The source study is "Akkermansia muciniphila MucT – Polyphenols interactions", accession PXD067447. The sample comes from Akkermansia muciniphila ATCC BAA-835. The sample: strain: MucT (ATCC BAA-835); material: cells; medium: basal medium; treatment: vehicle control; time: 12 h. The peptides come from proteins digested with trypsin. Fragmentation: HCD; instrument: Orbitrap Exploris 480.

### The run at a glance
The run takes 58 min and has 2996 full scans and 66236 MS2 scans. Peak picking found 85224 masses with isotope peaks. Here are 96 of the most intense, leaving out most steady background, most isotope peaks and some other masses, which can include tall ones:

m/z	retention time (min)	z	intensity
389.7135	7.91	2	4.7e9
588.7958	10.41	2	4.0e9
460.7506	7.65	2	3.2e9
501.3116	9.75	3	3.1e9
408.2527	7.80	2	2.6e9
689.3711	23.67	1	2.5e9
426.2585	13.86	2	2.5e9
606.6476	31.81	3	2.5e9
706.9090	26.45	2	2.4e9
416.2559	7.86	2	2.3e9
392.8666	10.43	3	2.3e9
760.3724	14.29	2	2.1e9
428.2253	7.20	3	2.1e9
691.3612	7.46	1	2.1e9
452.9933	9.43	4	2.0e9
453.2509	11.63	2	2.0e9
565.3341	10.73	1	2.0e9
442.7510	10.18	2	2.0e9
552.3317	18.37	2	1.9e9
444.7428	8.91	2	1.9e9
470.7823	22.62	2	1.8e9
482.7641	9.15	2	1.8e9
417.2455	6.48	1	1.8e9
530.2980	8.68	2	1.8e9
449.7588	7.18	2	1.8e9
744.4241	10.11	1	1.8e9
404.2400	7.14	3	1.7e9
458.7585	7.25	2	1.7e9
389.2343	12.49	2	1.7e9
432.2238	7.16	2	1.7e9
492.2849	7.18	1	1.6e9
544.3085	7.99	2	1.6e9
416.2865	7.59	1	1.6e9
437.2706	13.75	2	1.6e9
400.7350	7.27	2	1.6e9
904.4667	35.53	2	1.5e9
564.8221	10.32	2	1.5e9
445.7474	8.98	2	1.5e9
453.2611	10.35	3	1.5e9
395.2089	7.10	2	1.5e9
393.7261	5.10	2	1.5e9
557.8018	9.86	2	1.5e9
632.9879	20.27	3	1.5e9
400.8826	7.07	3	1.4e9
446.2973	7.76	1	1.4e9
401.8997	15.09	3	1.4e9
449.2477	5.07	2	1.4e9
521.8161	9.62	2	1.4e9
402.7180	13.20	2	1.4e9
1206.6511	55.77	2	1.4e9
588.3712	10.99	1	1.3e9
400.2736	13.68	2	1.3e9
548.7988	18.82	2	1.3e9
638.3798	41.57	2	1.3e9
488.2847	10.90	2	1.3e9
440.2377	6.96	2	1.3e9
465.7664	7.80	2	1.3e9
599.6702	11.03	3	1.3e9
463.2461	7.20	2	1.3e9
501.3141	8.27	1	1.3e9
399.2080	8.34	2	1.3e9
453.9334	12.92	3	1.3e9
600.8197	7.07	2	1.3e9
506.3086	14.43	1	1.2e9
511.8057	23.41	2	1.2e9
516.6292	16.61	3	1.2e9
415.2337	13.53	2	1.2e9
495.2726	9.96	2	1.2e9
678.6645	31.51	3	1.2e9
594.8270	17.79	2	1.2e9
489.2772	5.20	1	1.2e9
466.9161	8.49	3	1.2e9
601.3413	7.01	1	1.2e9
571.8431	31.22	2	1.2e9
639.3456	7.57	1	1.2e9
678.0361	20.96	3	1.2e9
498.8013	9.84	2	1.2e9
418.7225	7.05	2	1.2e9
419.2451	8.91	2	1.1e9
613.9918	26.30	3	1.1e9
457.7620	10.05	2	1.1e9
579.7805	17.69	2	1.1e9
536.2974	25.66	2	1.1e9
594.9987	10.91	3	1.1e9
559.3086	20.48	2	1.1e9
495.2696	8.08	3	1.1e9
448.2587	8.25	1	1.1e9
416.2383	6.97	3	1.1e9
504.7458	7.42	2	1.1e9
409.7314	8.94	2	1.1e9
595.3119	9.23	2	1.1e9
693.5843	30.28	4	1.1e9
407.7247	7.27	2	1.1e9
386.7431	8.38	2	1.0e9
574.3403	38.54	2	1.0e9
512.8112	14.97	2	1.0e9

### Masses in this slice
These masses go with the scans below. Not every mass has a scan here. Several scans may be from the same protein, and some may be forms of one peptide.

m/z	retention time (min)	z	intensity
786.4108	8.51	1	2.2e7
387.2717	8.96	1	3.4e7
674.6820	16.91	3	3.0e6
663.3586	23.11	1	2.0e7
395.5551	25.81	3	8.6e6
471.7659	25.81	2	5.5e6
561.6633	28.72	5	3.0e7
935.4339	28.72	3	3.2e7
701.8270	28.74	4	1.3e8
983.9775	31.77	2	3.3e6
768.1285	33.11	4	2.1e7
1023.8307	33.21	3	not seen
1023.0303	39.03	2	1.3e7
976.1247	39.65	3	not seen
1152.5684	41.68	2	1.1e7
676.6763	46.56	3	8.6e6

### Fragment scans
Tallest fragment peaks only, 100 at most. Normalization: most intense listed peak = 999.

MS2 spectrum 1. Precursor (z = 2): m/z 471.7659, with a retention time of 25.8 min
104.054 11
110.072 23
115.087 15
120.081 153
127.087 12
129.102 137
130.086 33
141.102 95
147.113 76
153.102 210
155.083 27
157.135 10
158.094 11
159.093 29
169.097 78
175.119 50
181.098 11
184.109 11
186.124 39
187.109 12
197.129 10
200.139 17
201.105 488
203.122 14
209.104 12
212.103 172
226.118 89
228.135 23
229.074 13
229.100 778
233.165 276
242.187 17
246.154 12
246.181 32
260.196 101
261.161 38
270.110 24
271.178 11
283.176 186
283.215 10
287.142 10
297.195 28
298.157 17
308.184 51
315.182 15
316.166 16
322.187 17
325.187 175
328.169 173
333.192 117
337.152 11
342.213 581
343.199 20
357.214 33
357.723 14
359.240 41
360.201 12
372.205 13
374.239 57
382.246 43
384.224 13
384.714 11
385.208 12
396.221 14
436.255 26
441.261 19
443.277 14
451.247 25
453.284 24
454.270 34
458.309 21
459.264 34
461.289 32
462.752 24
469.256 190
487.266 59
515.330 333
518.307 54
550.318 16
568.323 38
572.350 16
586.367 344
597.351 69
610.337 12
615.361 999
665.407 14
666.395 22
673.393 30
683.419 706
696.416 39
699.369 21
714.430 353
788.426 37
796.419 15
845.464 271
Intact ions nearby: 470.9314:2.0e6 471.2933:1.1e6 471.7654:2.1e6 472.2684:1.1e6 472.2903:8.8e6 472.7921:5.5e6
Fragment ions:
y(1) +K: 147.113
y(2) +W: 333.192
y(3) +K: 461.289
y(4) +G: 518.307
y(5) +P: 615.361
y(5)^2: 308.184
y(6) +V: 714.430
y(7) +M: 845.464
b(2) +PM: 229.100
b(3) +V: 328.169
b(6) +PGK: 610.337
b(7) +W: 796.419
y(1)-H2O: 129.102
y(1)-NH3: 130.086
y(2)-H2O: 315.182
y(2)-NH3: 316.166
y(3)-H2O: 443.277
a(2): 201.105
int(PG-CO): 127.087
int(PG): 155.083
int(GK): 186.124
int(VP): 197.129
int(PGK): 283.176
int(GKW): 372.205
int(VPGK): 382.246
int(PGKW): 469.256
imm(M): 104.054
imm(W): 159.093
Candidate peptides:
1. PMVPGKWK - firm, 99%
Source protein: Glutamate decarboxylase (Amuc_0372, B2UN99)

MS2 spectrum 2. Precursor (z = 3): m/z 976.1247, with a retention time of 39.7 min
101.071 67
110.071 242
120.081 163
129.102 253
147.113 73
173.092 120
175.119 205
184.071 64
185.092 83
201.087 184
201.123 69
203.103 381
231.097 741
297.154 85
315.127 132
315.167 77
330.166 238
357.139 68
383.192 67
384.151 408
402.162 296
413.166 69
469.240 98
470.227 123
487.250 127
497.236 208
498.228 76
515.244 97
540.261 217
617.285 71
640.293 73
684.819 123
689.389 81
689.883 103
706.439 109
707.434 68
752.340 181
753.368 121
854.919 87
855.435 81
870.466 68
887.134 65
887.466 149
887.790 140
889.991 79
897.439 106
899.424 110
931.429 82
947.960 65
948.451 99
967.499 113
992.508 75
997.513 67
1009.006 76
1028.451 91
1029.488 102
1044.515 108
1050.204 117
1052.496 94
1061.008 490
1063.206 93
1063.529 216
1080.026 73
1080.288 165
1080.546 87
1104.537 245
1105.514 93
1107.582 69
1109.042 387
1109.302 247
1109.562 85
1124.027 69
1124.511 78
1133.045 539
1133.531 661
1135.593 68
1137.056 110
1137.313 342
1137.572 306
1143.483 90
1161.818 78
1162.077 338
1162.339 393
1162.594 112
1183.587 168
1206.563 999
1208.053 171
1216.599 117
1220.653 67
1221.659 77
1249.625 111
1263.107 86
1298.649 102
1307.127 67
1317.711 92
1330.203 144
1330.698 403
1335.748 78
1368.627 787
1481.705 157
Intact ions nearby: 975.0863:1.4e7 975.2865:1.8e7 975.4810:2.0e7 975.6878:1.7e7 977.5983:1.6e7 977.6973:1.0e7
Fragment ions:
y(1) +R: 175.119
y(4) +YAM: 540.261
y(6) +PD: 752.340
y(7) +F: 899.424
y(8) +E: 1028.451
y(9) +D: 1143.483
y(11) +PK: 1368.627
y(11)^2: 684.819
y(12) +L: 1481.705
y(14)^2 +NL: 854.919
y(16)^2 +AD: 947.960
y(18)^2 +PE: 1061.008
y(19)^2 +S: 1104.537
y(20)^2 +G: 1133.045
y(21)^2 +F: 1206.563
y(22)^2 +I: 1263.107
b(2) +AE: 201.087
b(3) +N: 315.127
b(4) +S: 402.162
b(5) +I: 515.244
y(18)-NH3^2: 1052.496
y(20)-H2O^2: 1124.027
y(20)-NH3^2: 1124.511
b(4)-H2O: 384.151
b(5)-H2O: 497.236
b(5)-NH3: 498.228
a(2): 173.092
a(5): 487.250
int(NSI-H2O): 297.154
int(NSI): 315.167
int(PEAD): 413.166
int(PKDE): 470.227
int(PEADNL): 640.293
imm(F): 120.081
Candidate peptides:
1. AENSIFGSPEADNLLPKDEFPDYAMR - firm, 99%
Source protein: Glutamate decarboxylase (Amuc_0372, B2UN99)

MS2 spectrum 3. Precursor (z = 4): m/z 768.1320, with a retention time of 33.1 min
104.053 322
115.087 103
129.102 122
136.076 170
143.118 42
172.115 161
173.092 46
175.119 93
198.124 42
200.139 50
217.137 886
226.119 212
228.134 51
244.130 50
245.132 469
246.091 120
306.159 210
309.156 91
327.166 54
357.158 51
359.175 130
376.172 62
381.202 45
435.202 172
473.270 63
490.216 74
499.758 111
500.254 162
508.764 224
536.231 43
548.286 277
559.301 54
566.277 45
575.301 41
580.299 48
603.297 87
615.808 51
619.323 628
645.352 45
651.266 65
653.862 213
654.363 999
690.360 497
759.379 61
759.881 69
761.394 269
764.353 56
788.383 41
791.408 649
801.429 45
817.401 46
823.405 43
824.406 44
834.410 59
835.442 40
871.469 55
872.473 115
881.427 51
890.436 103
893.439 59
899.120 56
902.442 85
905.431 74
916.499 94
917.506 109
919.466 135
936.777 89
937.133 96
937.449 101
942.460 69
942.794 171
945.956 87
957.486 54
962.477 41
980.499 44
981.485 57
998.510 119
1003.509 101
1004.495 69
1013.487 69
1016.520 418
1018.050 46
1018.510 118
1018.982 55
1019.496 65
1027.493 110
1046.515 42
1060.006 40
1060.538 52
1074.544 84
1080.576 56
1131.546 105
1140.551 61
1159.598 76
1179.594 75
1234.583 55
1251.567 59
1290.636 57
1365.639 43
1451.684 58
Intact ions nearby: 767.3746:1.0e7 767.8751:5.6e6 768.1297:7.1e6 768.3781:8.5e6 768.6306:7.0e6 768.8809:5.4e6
Fragment ions:
y(1) +R: 175.119
y(2) +M: 306.159
y(3) +E: 435.202
y(4) +I: 548.286
y(5) +A: 619.323
y(6) +A: 690.360
y(7) +T: 791.408
y(8) +Q: 919.466
y(9) +P: 1016.520
y(9)^2: 508.764
y(15)^2: 890.436
y(24)^3: 942.460
b(2) +ML: 245.132
b(3) +M: 376.172
b(4) +N: 490.216
b(5) +L: 603.297
b(10): 1159.598
b(10)^2: 580.299
b(11) +M: 1290.636
b(13)^2 +ID: 759.881
b(16)^2 +KDE: 945.956
b(17)^2 +Y: 1027.493
y(8)-NH3: 902.442
y(9)-H2O: 998.510
y(9)-H2O^2: 499.758
y(9)-NH3^2: 500.254
b(16)-NH3^2: 937.449
b(17)-NH3^2: 1018.982
a(2): 217.137
a(5): 575.301
int(TA): 173.092
int(PQ-CO): 198.124
int(NL-CO): 200.139
int(PQ): 226.119
int(NL): 228.134
int(DK): 244.130
int(MN): 246.091
int(PQT-H2O): 309.156
int(PQT): 327.166
int(LMN): 359.175
int(KDEY): 536.231
imm(M): 104.053
imm(Y): 136.076
y(24)^3 M+1: 942.794
Candidate peptides:
1. MLMNLSINKNMIDKDEYPQTAAIEMR - fair, 75%
2. MLMNISINKNMIDKDEYPQTAAIEMR - speculative, 20%
Source protein: Glutamate decarboxylase (Amuc_0372, B2UN99)

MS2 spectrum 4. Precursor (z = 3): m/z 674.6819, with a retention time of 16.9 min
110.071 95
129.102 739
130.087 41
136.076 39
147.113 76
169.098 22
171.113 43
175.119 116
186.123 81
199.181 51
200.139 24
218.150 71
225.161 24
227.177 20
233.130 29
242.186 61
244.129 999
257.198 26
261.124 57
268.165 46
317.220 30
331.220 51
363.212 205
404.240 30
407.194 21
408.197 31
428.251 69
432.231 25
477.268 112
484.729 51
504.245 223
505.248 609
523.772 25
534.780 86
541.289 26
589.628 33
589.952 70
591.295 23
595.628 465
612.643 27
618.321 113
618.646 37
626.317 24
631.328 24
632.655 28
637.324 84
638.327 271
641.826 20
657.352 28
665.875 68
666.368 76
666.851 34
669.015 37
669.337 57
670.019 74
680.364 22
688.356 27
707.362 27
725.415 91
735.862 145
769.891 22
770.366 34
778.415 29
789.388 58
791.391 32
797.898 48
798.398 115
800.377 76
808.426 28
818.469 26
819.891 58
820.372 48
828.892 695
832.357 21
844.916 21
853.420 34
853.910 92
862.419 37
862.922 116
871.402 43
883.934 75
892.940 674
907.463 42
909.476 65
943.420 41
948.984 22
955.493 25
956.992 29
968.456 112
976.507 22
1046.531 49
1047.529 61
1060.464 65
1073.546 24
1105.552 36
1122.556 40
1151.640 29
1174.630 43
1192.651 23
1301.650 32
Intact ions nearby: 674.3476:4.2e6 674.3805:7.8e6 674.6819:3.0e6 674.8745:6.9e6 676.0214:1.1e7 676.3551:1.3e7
Fragment ions:
y(1) +K: 147.113
y(2) +A: 218.150
y(3) +V: 317.220
y(6) +AYE: 680.364
y(7) +Q: 808.426
y(8) +T: 909.476
y(9) +H: 1046.531
y(9)^2: 523.772
y(11)^2 +NI: 637.324
y(14)^2 +GYT: 797.898
y(15)^2 +E: 862.419
b(2) +LG: 171.113
b(4) +KE: 428.251
b(9): 976.507
b(13)^2: 707.362
b(15)^2 +YE: 853.420
y(1)-H2O: 129.102
y(1)-NH3: 130.087
y(2)-H2O: 200.139
y(7)-NH3: 791.391
y(14)-NH3^2: 789.388
y(15)-NH3^2: 853.910
precursor-NH3^3: 669.015
imm(H): 110.071
imm(Y): 136.076
y(9) M+1: 1047.529
Candidate peptides:
1. LGKEGYTNIHTQAYEVAK - good, 90%
Source protein: Glutamate decarboxylase (Amuc_0372, B2UN99)

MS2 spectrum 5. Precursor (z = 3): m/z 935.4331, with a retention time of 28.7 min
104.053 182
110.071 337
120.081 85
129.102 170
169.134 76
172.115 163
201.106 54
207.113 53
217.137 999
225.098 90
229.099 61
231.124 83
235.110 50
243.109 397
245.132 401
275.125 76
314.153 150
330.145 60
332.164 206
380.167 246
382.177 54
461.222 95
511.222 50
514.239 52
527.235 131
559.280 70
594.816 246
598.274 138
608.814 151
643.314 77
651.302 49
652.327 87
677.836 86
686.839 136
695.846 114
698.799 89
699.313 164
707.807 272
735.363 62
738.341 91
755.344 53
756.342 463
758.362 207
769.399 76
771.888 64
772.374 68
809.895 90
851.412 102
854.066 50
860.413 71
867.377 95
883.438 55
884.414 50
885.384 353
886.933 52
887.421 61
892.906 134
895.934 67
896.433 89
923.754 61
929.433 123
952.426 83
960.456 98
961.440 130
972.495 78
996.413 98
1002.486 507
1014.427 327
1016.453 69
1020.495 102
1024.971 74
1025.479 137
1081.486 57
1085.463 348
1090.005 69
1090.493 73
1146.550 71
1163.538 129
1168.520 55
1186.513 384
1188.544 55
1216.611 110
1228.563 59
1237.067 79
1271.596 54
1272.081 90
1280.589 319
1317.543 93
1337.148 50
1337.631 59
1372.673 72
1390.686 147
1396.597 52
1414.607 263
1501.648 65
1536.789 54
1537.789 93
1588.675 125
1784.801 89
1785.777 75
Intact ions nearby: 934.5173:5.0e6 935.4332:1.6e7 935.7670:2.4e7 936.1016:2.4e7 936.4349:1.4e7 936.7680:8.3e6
Fragment ions:
y(2) +HS: 243.109
y(3) +H: 380.167
y(4) +F: 527.235
y(5) +A: 598.274
y(6) +T: 699.313
y(7) +G: 756.342
y(8) +E: 885.384
y(9) +E: 1014.427
y(10) +A: 1085.463
y(11) +T: 1186.513
y(12) +M: 1317.543
y(13) +P: 1414.607
y(13)^2: 707.807
y(14) +S: 1501.648
y(15) +S: 1588.675
y(17) +PV: 1784.801
y(17)^2: 892.906
y(18)^2 +H: 961.440
y(19)^2 +K: 1025.479
y(20)^2 +E: 1090.005
y(21)^2 +F: 1163.538
y(22)^2 +F: 1237.067
y(23)^2 +S: 1280.589
b(2) +ML: 245.132
b(3) +S: 332.164
b(6) +FFE: 755.344
b(7) +K: 883.438
b(8) +H: 1020.495
b(9)^2 +P: 559.280
b(10) +V: 1216.611
b(10)^2: 608.814
b(11)^2 +S: 652.327
b(12) +S: 1390.686
b(12)^2: 695.846
b(14)^2 +PM: 809.895
b(15)^2 +T: 860.413
b(16)^2 +A: 895.934
b(17)^2 +E: 960.456
b(18)^2 +E: 1024.971
y(2)-H2O: 225.098
y(7)-H2O: 738.341
y(8)-H2O: 867.377
y(9)-H2O: 996.413
y(13)-H2O: 1396.597
y(13)-H2O^2: 698.799
y(18)-H2O^2: 952.426
y(20)-NH3^2: 1081.486
y(22)-NH3^2: 1228.563
y(23)-NH3^2: 1272.081
b(3)-H2O: 314.153
b(4)-H2O: 461.222
b(8)-H2O: 1002.486
b(12)-H2O: 1372.673
b(12)-H2O^2: 686.839
b(13)-H2O^2: 735.363
b(15)-H2O^2: 851.412
b(16)-H2O^2: 886.933
b(16)-NH3^2: 887.421
b(18)-NH3^2: 1016.453
a(2): 217.137
precursor-H2O^3: 929.433
int(PM-CO): 201.106
int(SF-CO): 207.113
int(PM): 229.099
int(SF): 235.110
int(HH): 275.125
int(SFF): 382.177
int(SFFE): 511.222
imm(M): 104.053
imm(H): 110.071
imm(F): 120.081
b(16)^2 M+1: 896.433
Candidate peptides:
1. MLSFFEKHPVSSPMTAEEGTAFHHS - firm, 99%
Source protein: Glutamate decarboxylase (Amuc_0372, B2UN99)

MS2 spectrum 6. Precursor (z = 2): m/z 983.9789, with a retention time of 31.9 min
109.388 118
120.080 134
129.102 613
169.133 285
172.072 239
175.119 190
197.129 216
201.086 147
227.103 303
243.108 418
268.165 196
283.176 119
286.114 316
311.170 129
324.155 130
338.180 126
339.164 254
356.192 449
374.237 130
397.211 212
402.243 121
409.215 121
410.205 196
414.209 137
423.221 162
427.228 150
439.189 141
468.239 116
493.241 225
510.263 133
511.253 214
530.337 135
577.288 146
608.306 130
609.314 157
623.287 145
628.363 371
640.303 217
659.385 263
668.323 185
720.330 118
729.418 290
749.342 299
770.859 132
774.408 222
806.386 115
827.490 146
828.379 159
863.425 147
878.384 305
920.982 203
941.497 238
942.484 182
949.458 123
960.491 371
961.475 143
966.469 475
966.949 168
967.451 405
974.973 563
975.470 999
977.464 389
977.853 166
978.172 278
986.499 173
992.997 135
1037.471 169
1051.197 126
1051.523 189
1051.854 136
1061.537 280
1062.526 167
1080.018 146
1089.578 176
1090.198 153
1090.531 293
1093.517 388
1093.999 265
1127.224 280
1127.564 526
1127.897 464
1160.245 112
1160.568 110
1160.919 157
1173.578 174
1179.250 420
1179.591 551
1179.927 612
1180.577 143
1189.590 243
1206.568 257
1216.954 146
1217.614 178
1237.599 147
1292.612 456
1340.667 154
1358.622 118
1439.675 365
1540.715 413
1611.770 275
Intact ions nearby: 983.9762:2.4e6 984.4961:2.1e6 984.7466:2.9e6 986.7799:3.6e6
Fragment ions:
y(1) +R: 175.119
y(3) +QV: 402.243
y(4) +K: 530.337
y(5) +E: 659.385
y(6) +D: 774.408
y(7) +W: 960.491
y(8) +T: 1061.537
y(9) +Q: 1189.590
y(10) +C: 1292.612
y(11) +F: 1439.675
y(11)^2: 720.330
y(12) +T: 1540.715
y(12)^2: 770.859
y(13) +A: 1611.770
y(13)^2: 806.386
b(2) +QN: 243.108
b(3) +L: 356.192
b(4) +A: 427.228
y(7)-H2O: 942.484
b(3)-H2O: 338.180
b(3)-NH3: 339.164
b(4)-H2O: 409.215
b(4)-NH3: 410.205
b(5)-H2O: 510.263
b(5)-NH3: 511.253
precursor-H2O^2: 974.973
precursor-NH3^2: 975.470
imm(F): 120.080
Candidate peptides:
1. QNLATFCQTWDEKQVR - firm, 99%
Source protein: Glutamate decarboxylase (Amuc_0372, B2UN99)

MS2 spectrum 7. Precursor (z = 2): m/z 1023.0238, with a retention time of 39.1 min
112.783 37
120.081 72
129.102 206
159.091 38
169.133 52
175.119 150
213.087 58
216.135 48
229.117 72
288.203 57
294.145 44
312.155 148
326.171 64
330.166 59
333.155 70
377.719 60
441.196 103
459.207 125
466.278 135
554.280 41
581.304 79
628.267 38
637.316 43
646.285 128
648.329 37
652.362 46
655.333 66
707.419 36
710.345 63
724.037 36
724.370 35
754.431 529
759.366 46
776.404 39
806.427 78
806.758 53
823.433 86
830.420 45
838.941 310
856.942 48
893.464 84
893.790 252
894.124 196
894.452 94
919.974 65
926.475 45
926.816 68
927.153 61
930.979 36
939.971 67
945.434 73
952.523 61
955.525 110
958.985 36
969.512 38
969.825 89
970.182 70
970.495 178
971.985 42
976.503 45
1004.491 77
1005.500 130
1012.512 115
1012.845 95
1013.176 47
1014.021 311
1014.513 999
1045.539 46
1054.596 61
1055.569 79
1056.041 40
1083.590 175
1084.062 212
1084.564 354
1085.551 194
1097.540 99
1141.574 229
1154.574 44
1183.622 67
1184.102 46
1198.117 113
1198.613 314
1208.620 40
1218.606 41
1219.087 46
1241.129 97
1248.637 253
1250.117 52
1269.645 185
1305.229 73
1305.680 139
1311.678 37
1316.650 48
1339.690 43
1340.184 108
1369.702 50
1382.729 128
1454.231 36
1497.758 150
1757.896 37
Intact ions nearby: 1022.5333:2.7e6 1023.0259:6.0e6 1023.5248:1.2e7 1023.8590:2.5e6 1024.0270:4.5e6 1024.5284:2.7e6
Fragment ions:
y(1) +R: 175.119
y(3) +YK: 466.278
y(4) +D: 581.304
y(5) +E: 710.345
y(6) +L: 823.433
y(7) +F: 970.495
y(8) +L: 1083.590
y(9) +D: 1198.613
y(10) +A: 1269.645
y(11) +L: 1382.729
y(12) +D: 1497.758
y(14)^2 +SK: 856.942
y(16)^2 +GF: 958.985
b(3) +QGF: 333.155
b(7): 776.404
b(6)-NH3: 646.285
b(7)-NH3: 759.366
b(9)-NH3: 945.434
b(13)-NH3^2: 724.370
precursor-H2O^2: 1014.021
precursor-NH3^2: 1014.513
imm(F): 120.081
Candidate peptides:
1. QGFSKDLADLFLEDYKR - firm, 99%
Source protein: Glutamate decarboxylase (Amuc_0372, B2UN99)

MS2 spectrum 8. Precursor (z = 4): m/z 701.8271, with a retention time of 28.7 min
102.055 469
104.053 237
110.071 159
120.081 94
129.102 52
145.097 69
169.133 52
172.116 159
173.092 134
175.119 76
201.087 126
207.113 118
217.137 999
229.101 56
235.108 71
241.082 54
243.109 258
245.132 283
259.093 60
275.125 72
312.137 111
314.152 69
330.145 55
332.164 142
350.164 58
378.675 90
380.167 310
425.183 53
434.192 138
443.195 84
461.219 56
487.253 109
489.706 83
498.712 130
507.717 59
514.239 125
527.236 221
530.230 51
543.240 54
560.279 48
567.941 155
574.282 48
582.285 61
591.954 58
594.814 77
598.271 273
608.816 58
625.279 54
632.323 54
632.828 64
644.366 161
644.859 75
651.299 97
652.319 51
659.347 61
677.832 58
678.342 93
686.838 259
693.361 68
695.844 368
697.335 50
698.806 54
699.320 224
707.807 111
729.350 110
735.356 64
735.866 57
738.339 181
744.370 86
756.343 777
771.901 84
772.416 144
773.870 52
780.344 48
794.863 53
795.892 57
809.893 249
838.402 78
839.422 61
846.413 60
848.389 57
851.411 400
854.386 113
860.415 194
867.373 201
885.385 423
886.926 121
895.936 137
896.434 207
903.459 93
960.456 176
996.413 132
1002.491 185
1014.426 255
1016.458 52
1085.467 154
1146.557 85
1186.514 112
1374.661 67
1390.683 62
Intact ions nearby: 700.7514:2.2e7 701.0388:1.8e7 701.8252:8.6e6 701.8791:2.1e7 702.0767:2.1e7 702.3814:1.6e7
The same neutral mass as scan 5, at another charge and at about the same time. Shared peaks include that scan's y(5), y(6), y(7), y(8), y(9), y(10), y(11) and y(13)^2.
Fragment ions:
y(2) +HS: 243.109
y(3) +H: 380.167
y(4) +F: 527.236
y(5) +A: 598.271
y(6) +T: 699.320
y(6)^2: 350.164
y(7) +G: 756.343
y(7)^2: 378.675
y(8) +E: 885.385
y(8)^2: 443.195
y(9) +E: 1014.426
y(9)^2: 507.717
y(10) +A: 1085.467
y(10)^2: 543.240
y(11) +T: 1186.514
y(13)^2 +PM: 707.807
y(15)^3 +SS: 530.230
b(2) +ML: 245.132
b(3) +S: 332.164
b(10)^2: 608.816
b(12) +SS: 1390.683
b(12)^2: 695.844
b(13)^2 +P: 744.370
b(14)^2 +M: 809.893
b(15)^2 +T: 860.415
b(16)^2 +A: 895.936
b(17)^2 +E: 960.456
y(7)-H2O: 738.339
y(8)-H2O: 867.373
y(8)-H2O^2: 434.192
y(9)-H2O: 996.413
y(9)-H2O^2: 498.712
y(13)-H2O^2: 698.806
b(3)-H2O: 314.152
b(4)-H2O: 461.219
b(8)-H2O: 1002.491
b(12)-H2O^2: 686.838
b(15)-H2O^2: 851.411
b(16)-H2O^2: 886.926
b(18)-NH3^2: 1016.458
a(2): 217.137
int(TA-CO): 145.097
int(TA): 173.092
int(AE): 201.087
int(SF-CO): 207.113
int(PM): 229.101
int(SF): 235.108
int(EE-H2O): 241.082
int(EE): 259.093
int(HH): 275.125
imm(E): 102.055
imm(M): 104.053
imm(H): 110.071
imm(F): 120.081
b(16)^2 M+1: 896.434
Candidate peptides:
1. MLSFFEKHPVSSPMTAEEGTAFHHS - firm, 99%
Source protein: Glutamate decarboxylase (Amuc_0372, B2UN99)

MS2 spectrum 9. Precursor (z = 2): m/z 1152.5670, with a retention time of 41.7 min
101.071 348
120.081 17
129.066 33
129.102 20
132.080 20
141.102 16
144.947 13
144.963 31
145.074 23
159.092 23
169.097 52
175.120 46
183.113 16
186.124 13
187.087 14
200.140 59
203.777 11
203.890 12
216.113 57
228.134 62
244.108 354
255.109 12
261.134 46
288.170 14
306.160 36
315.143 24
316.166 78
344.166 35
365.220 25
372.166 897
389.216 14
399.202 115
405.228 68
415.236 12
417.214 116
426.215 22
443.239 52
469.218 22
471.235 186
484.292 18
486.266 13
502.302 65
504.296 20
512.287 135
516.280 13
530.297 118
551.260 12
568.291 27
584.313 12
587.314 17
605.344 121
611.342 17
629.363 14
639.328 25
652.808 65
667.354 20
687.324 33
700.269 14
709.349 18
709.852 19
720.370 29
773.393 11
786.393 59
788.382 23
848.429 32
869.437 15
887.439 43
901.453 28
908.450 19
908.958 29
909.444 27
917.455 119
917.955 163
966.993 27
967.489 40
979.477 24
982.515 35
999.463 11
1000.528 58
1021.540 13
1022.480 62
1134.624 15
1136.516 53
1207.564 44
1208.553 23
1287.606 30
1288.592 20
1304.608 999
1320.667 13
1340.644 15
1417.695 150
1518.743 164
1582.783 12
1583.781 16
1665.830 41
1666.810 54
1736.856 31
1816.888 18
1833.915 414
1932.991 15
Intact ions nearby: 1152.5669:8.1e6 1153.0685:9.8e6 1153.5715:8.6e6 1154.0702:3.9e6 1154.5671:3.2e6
Fragment ions:
y(1) +R: 175.120
y(2) +M: 306.160
y(3) +V: 405.228
y(4) +V: 504.296
y(5) +T: 605.344
y(6) +D: 720.370
y(7) +Q: 848.429
y(8) +C(pam): 1022.480
y(9) +N: 1136.516
y(10) +A: 1207.564
y(11) +P: 1304.608
y(11)^2: 652.808
y(12) +L: 1417.695
y(12)^2: 709.349
y(13) +T: 1518.743
y(14) +F: 1665.830
y(15) +A: 1736.856
y(16) +P: 1833.915
y(16)^2: 917.455
y(17) +V: 1932.991
y(17)^2: 966.993
b(2) +GW: 244.108
b(3) +Q: 372.166
b(4) +V: 471.235
b(5) +P: 568.291
b(6) +A: 639.328
b(7) +F: 786.393
b(8) +T: 887.439
b(9) +L: 1000.528
y(16)-NH3: 1816.888
y(16)-H2O^2: 908.450
b(5)-NH3: 551.260
b(8)-H2O: 869.437
b(9)-H2O: 982.515
a(2): 216.113
a(3): 344.166
a(4): 443.239
int(PA-CO): 141.102
int(PA): 169.097
int(QV-CO): 200.140
int(QV): 228.134
int(WQ): 315.143
int(PAF): 316.166
int(VPAF): 415.236
int(PAFT): 417.214
int(PAFTL): 530.297
int(PANC(pam)QD): 700.269
imm(Q): 101.071
imm(F): 120.081
imm(W): 159.092
y(12)^2 M+1: 709.852
y(16)-H2O^2 M+1: 908.958
y(16)^2 M+1: 917.955
y(17)^2 M+1: 967.489
Candidate peptides:
1. GWQVPAFTLPANC(pam)QDTVVMR - good, 90%
Source protein: Glutamate decarboxylase (Amuc_0372, B2UN99)

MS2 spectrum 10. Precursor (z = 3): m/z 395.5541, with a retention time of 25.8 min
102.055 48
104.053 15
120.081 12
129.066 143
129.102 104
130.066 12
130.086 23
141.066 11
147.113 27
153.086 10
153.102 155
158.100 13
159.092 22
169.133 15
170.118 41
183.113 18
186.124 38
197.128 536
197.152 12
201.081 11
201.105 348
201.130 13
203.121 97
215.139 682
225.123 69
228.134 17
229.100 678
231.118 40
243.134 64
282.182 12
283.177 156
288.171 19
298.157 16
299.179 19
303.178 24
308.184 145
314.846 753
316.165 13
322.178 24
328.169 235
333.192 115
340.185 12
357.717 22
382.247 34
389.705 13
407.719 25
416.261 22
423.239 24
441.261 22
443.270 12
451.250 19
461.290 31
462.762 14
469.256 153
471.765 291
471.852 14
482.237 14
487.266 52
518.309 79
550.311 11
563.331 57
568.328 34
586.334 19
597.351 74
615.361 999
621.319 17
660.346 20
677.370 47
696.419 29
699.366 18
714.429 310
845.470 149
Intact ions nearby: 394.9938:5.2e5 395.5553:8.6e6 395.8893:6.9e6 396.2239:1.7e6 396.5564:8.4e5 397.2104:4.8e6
Compared with scan 1, this peptide measures about 242.12 Da heavier. The two peak together, so the shorter may have broken off the longer in the ion source. Recurring here: scan 1's y(1), y(2), y(3), y(4), y(5), y(5)^2, y(6) and y(7).
Fragment ions:
y(1) +K: 147.113
y(2) +W: 333.192
y(3) +K: 461.290
y(4) +G: 518.309
y(5) +P: 615.361
y(5)^2: 308.184
y(6) +V: 714.429
y(6)^2: 357.717
y(7) +M: 845.470
y(7)^2: 423.239
y(8)^2 +P: 471.765
y(8)^3: 314.846
b(2) +EI: 243.134
b(3) +P: 340.185
y(1)-H2O: 129.102
y(1)-NH3: 130.086
y(2)-NH3: 316.165
b(2)-H2O: 225.123
b(3)-H2O: 322.178
a(1): 102.055
a(2): 215.139
int(VP-CO): 169.133
int(GK): 186.124
int(VP): 197.128
int(PM-CO): 201.105
int(MV-CO): 203.121
int(PM): 229.100
int(MV): 231.118
int(PGK): 283.177
int(PMV): 328.169
int(VPGK): 382.247
int(PGKW): 469.256
imm(M): 104.053
imm(W): 159.092
Candidate peptides:
1. EIPMVPGKWK - firm, 99%
Source protein: Glutamate decarboxylase (Amuc_0372, B2UN99)

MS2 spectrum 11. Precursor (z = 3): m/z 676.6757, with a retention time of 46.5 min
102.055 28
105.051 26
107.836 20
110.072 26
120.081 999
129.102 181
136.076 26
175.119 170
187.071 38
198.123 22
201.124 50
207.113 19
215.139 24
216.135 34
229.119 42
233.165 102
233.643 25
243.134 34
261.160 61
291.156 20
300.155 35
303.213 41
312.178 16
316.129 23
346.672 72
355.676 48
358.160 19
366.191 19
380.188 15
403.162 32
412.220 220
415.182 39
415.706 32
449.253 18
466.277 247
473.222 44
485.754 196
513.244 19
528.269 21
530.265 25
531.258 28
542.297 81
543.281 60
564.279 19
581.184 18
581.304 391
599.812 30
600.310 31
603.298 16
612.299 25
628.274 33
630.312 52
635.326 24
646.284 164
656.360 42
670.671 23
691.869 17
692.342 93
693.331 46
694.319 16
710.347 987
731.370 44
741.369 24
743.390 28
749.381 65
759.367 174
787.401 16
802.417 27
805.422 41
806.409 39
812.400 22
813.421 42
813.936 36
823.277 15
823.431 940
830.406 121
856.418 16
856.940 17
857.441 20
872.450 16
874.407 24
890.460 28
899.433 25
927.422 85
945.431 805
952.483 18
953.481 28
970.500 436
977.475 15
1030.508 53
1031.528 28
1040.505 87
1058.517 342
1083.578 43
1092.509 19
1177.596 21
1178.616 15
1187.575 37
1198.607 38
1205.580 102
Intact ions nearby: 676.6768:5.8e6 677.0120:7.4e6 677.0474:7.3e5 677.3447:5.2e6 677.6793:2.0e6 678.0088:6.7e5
Against scan 7, this peptide measures about 17.03 Da lighter. Shared peaks include scan 7's y(3), y(4), y(5), y(6), y(7), y(8), y(9) and y(14)^2. Shifted by that mass: scan 7's b(3) to 316.129, b(7) to 759.367.
Fragment ions:
y(1) +R: 175.119
y(2) +K: 303.213
y(3) +Y: 466.277
y(3)^2: 233.643
y(4) +D: 581.304
y(4)^2: 291.156
y(5) +E: 710.347
y(5)^2: 355.676
y(6) +L: 823.431
y(6)^2: 412.220
y(7) +F: 970.500
y(7)^2: 485.754
y(8) +L: 1083.578
y(8)^2: 542.297
y(9) +D: 1198.607
y(9)^2: 599.812
y(10)^2 +A: 635.326
y(11)^2 +L: 691.869
y(12)^2 +D: 749.381
y(13)^2 +K: 813.421
y(14)^2 +S: 856.940
b(3) +(pyro)-QGF: 316.129
b(4) +S: 403.162
b(5) +K: 531.258
b(6) +D: 646.284
b(7) +L: 759.367
b(7)^2: 380.188
b(8) +A: 830.406
b(8)^2: 415.706
b(9) +D: 945.431
b(9)^2: 473.222
b(10) +L: 1058.517
b(11) +F: 1205.580
b(11)^2: 603.298
y(3)-NH3: 449.253
y(4)-NH3: 564.279
y(5)-H2O: 692.342
y(5)-H2O^2: 346.672
y(6)-H2O: 805.422
y(6)-NH3: 806.409
y(7)-H2O: 952.483
y(7)-NH3: 953.481
b(5)-H2O: 513.244
b(6)-H2O: 628.274
b(8)-H2O: 812.400
b(9)-H2O: 927.422
b(10)-H2O: 1040.505
b(11)-H2O: 1187.575
a(7): 731.370
a(11): 1177.596
precursor-H2O^3: 670.671
int(AD): 187.071
int(SK-H2O): 198.123
int(DL-CO): 201.124
int(LE-CO): 215.139
int(SK): 216.135
int(DL): 229.119
int(LF-CO): 233.165
int(LE): 243.134
int(LF): 261.160
int(DLA): 300.155
int(LED): 358.160
int(DLAD): 415.182
imm(E): 102.055
imm(F): 120.081
imm(Y): 136.076
y(9)^2 M+1: 600.310
y(14)^2 M+1: 857.441
Candidate peptides:
1. (pyro)-QGFSKDLADLFLEDYKR - firm, 99%
Source protein: Glutamate decarboxylase (Amuc_0372, B2UN99)

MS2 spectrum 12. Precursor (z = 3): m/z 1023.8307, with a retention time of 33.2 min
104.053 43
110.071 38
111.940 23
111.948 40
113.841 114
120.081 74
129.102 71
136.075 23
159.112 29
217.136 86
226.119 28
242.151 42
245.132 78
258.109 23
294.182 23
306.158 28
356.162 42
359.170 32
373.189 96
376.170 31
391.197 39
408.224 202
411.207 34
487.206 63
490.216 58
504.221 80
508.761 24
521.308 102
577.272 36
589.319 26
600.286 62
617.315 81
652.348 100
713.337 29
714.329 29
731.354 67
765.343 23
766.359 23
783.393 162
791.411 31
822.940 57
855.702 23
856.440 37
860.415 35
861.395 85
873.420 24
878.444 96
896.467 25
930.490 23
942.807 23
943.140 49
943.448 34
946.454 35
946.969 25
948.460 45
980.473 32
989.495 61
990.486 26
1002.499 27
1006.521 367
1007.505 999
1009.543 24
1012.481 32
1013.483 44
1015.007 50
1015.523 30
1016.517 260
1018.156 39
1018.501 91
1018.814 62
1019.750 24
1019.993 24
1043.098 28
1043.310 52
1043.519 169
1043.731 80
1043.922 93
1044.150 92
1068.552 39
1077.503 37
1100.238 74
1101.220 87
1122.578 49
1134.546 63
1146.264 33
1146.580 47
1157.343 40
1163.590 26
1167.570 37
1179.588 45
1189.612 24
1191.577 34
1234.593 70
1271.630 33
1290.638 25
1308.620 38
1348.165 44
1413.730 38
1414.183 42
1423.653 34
Fragment ions:
y(2) +MR: 306.158
y(7): 791.411
y(9) +PQ: 1016.517
y(9)^2: 508.761
y(10) +Y: 1179.588
y(11) +E: 1308.620
y(12) +D: 1423.653
b(2) +ML: 245.132
b(3) +M: 376.170
b(4) +N: 490.216
b(11): 1290.638
b(17)-H2O^2: 1018.501
a(2): 217.136
precursor-NH3^3: 1018.156
imm(M): 104.053
imm(Y): 136.075
Candidate peptides:
1. MLMNLSINKNMIDKDEYPQTAAIEMR - fair, 70%
2. MLMNISINKNMIDKDEYPQTAAIEMR - speculative, 20%
Source protein: Glutamate decarboxylase (Amuc_0372, B2UN99)

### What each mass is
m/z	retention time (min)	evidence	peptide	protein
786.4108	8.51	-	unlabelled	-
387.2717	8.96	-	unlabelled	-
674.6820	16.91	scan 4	LGKEGYTNIHTQAYEVAK	Glutamate decarboxylase (B2UN99)
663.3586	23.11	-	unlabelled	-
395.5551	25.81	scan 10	EIPMVPGKWK	Glutamate decarboxylase (B2UN99)
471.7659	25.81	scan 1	PMVPGKWK	Glutamate decarboxylase (B2UN99)
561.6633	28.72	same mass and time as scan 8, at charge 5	MLSFFEKHPVSSPMTAEEGTAFHHS	Glutamate decarboxylase (B2UN99)
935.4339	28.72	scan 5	MLSFFEKHPVSSPMTAEEGTAFHHS	Glutamate decarboxylase (B2UN99)
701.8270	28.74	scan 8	MLSFFEKHPVSSPMTAEEGTAFHHS	Glutamate decarboxylase (B2UN99)
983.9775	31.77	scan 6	QNLATFCQTWDEKQVR	Glutamate decarboxylase (B2UN99)
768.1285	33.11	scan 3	MLMNLSINKNMIDKDEYPQTAAIEMR (I or L uncertain)	Glutamate decarboxylase (B2UN99)
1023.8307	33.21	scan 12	MLMNLSINKNMIDKDEYPQTAAIEMR (I or L uncertain)	Glutamate decarboxylase (B2UN99)
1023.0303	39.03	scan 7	QGFSKDLADLFLEDYKR	Glutamate decarboxylase (B2UN99)
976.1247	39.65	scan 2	AENSIFGSPEADNLLPKDEFPDYAMR	Glutamate decarboxylase (B2UN99)
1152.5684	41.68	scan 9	GWQVPAFTLPANC(pam)QDTVVMR	Glutamate decarboxylase (B2UN99)
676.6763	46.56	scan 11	(pyro)-QGFSKDLADLFLEDYKR	Glutamate decarboxylase (B2UN99)

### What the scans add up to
- Scans 1, 2, 3, 4, 5, 6, 7, 8, 9, 10, 11 and 12: 9 peptides of Glutamate decarboxylase (Amuc_0372, B2UN99). These scans cover residues 13-38, 58-99, 177-186, 332-349, 401-420 and 425-466 of its 466 residues.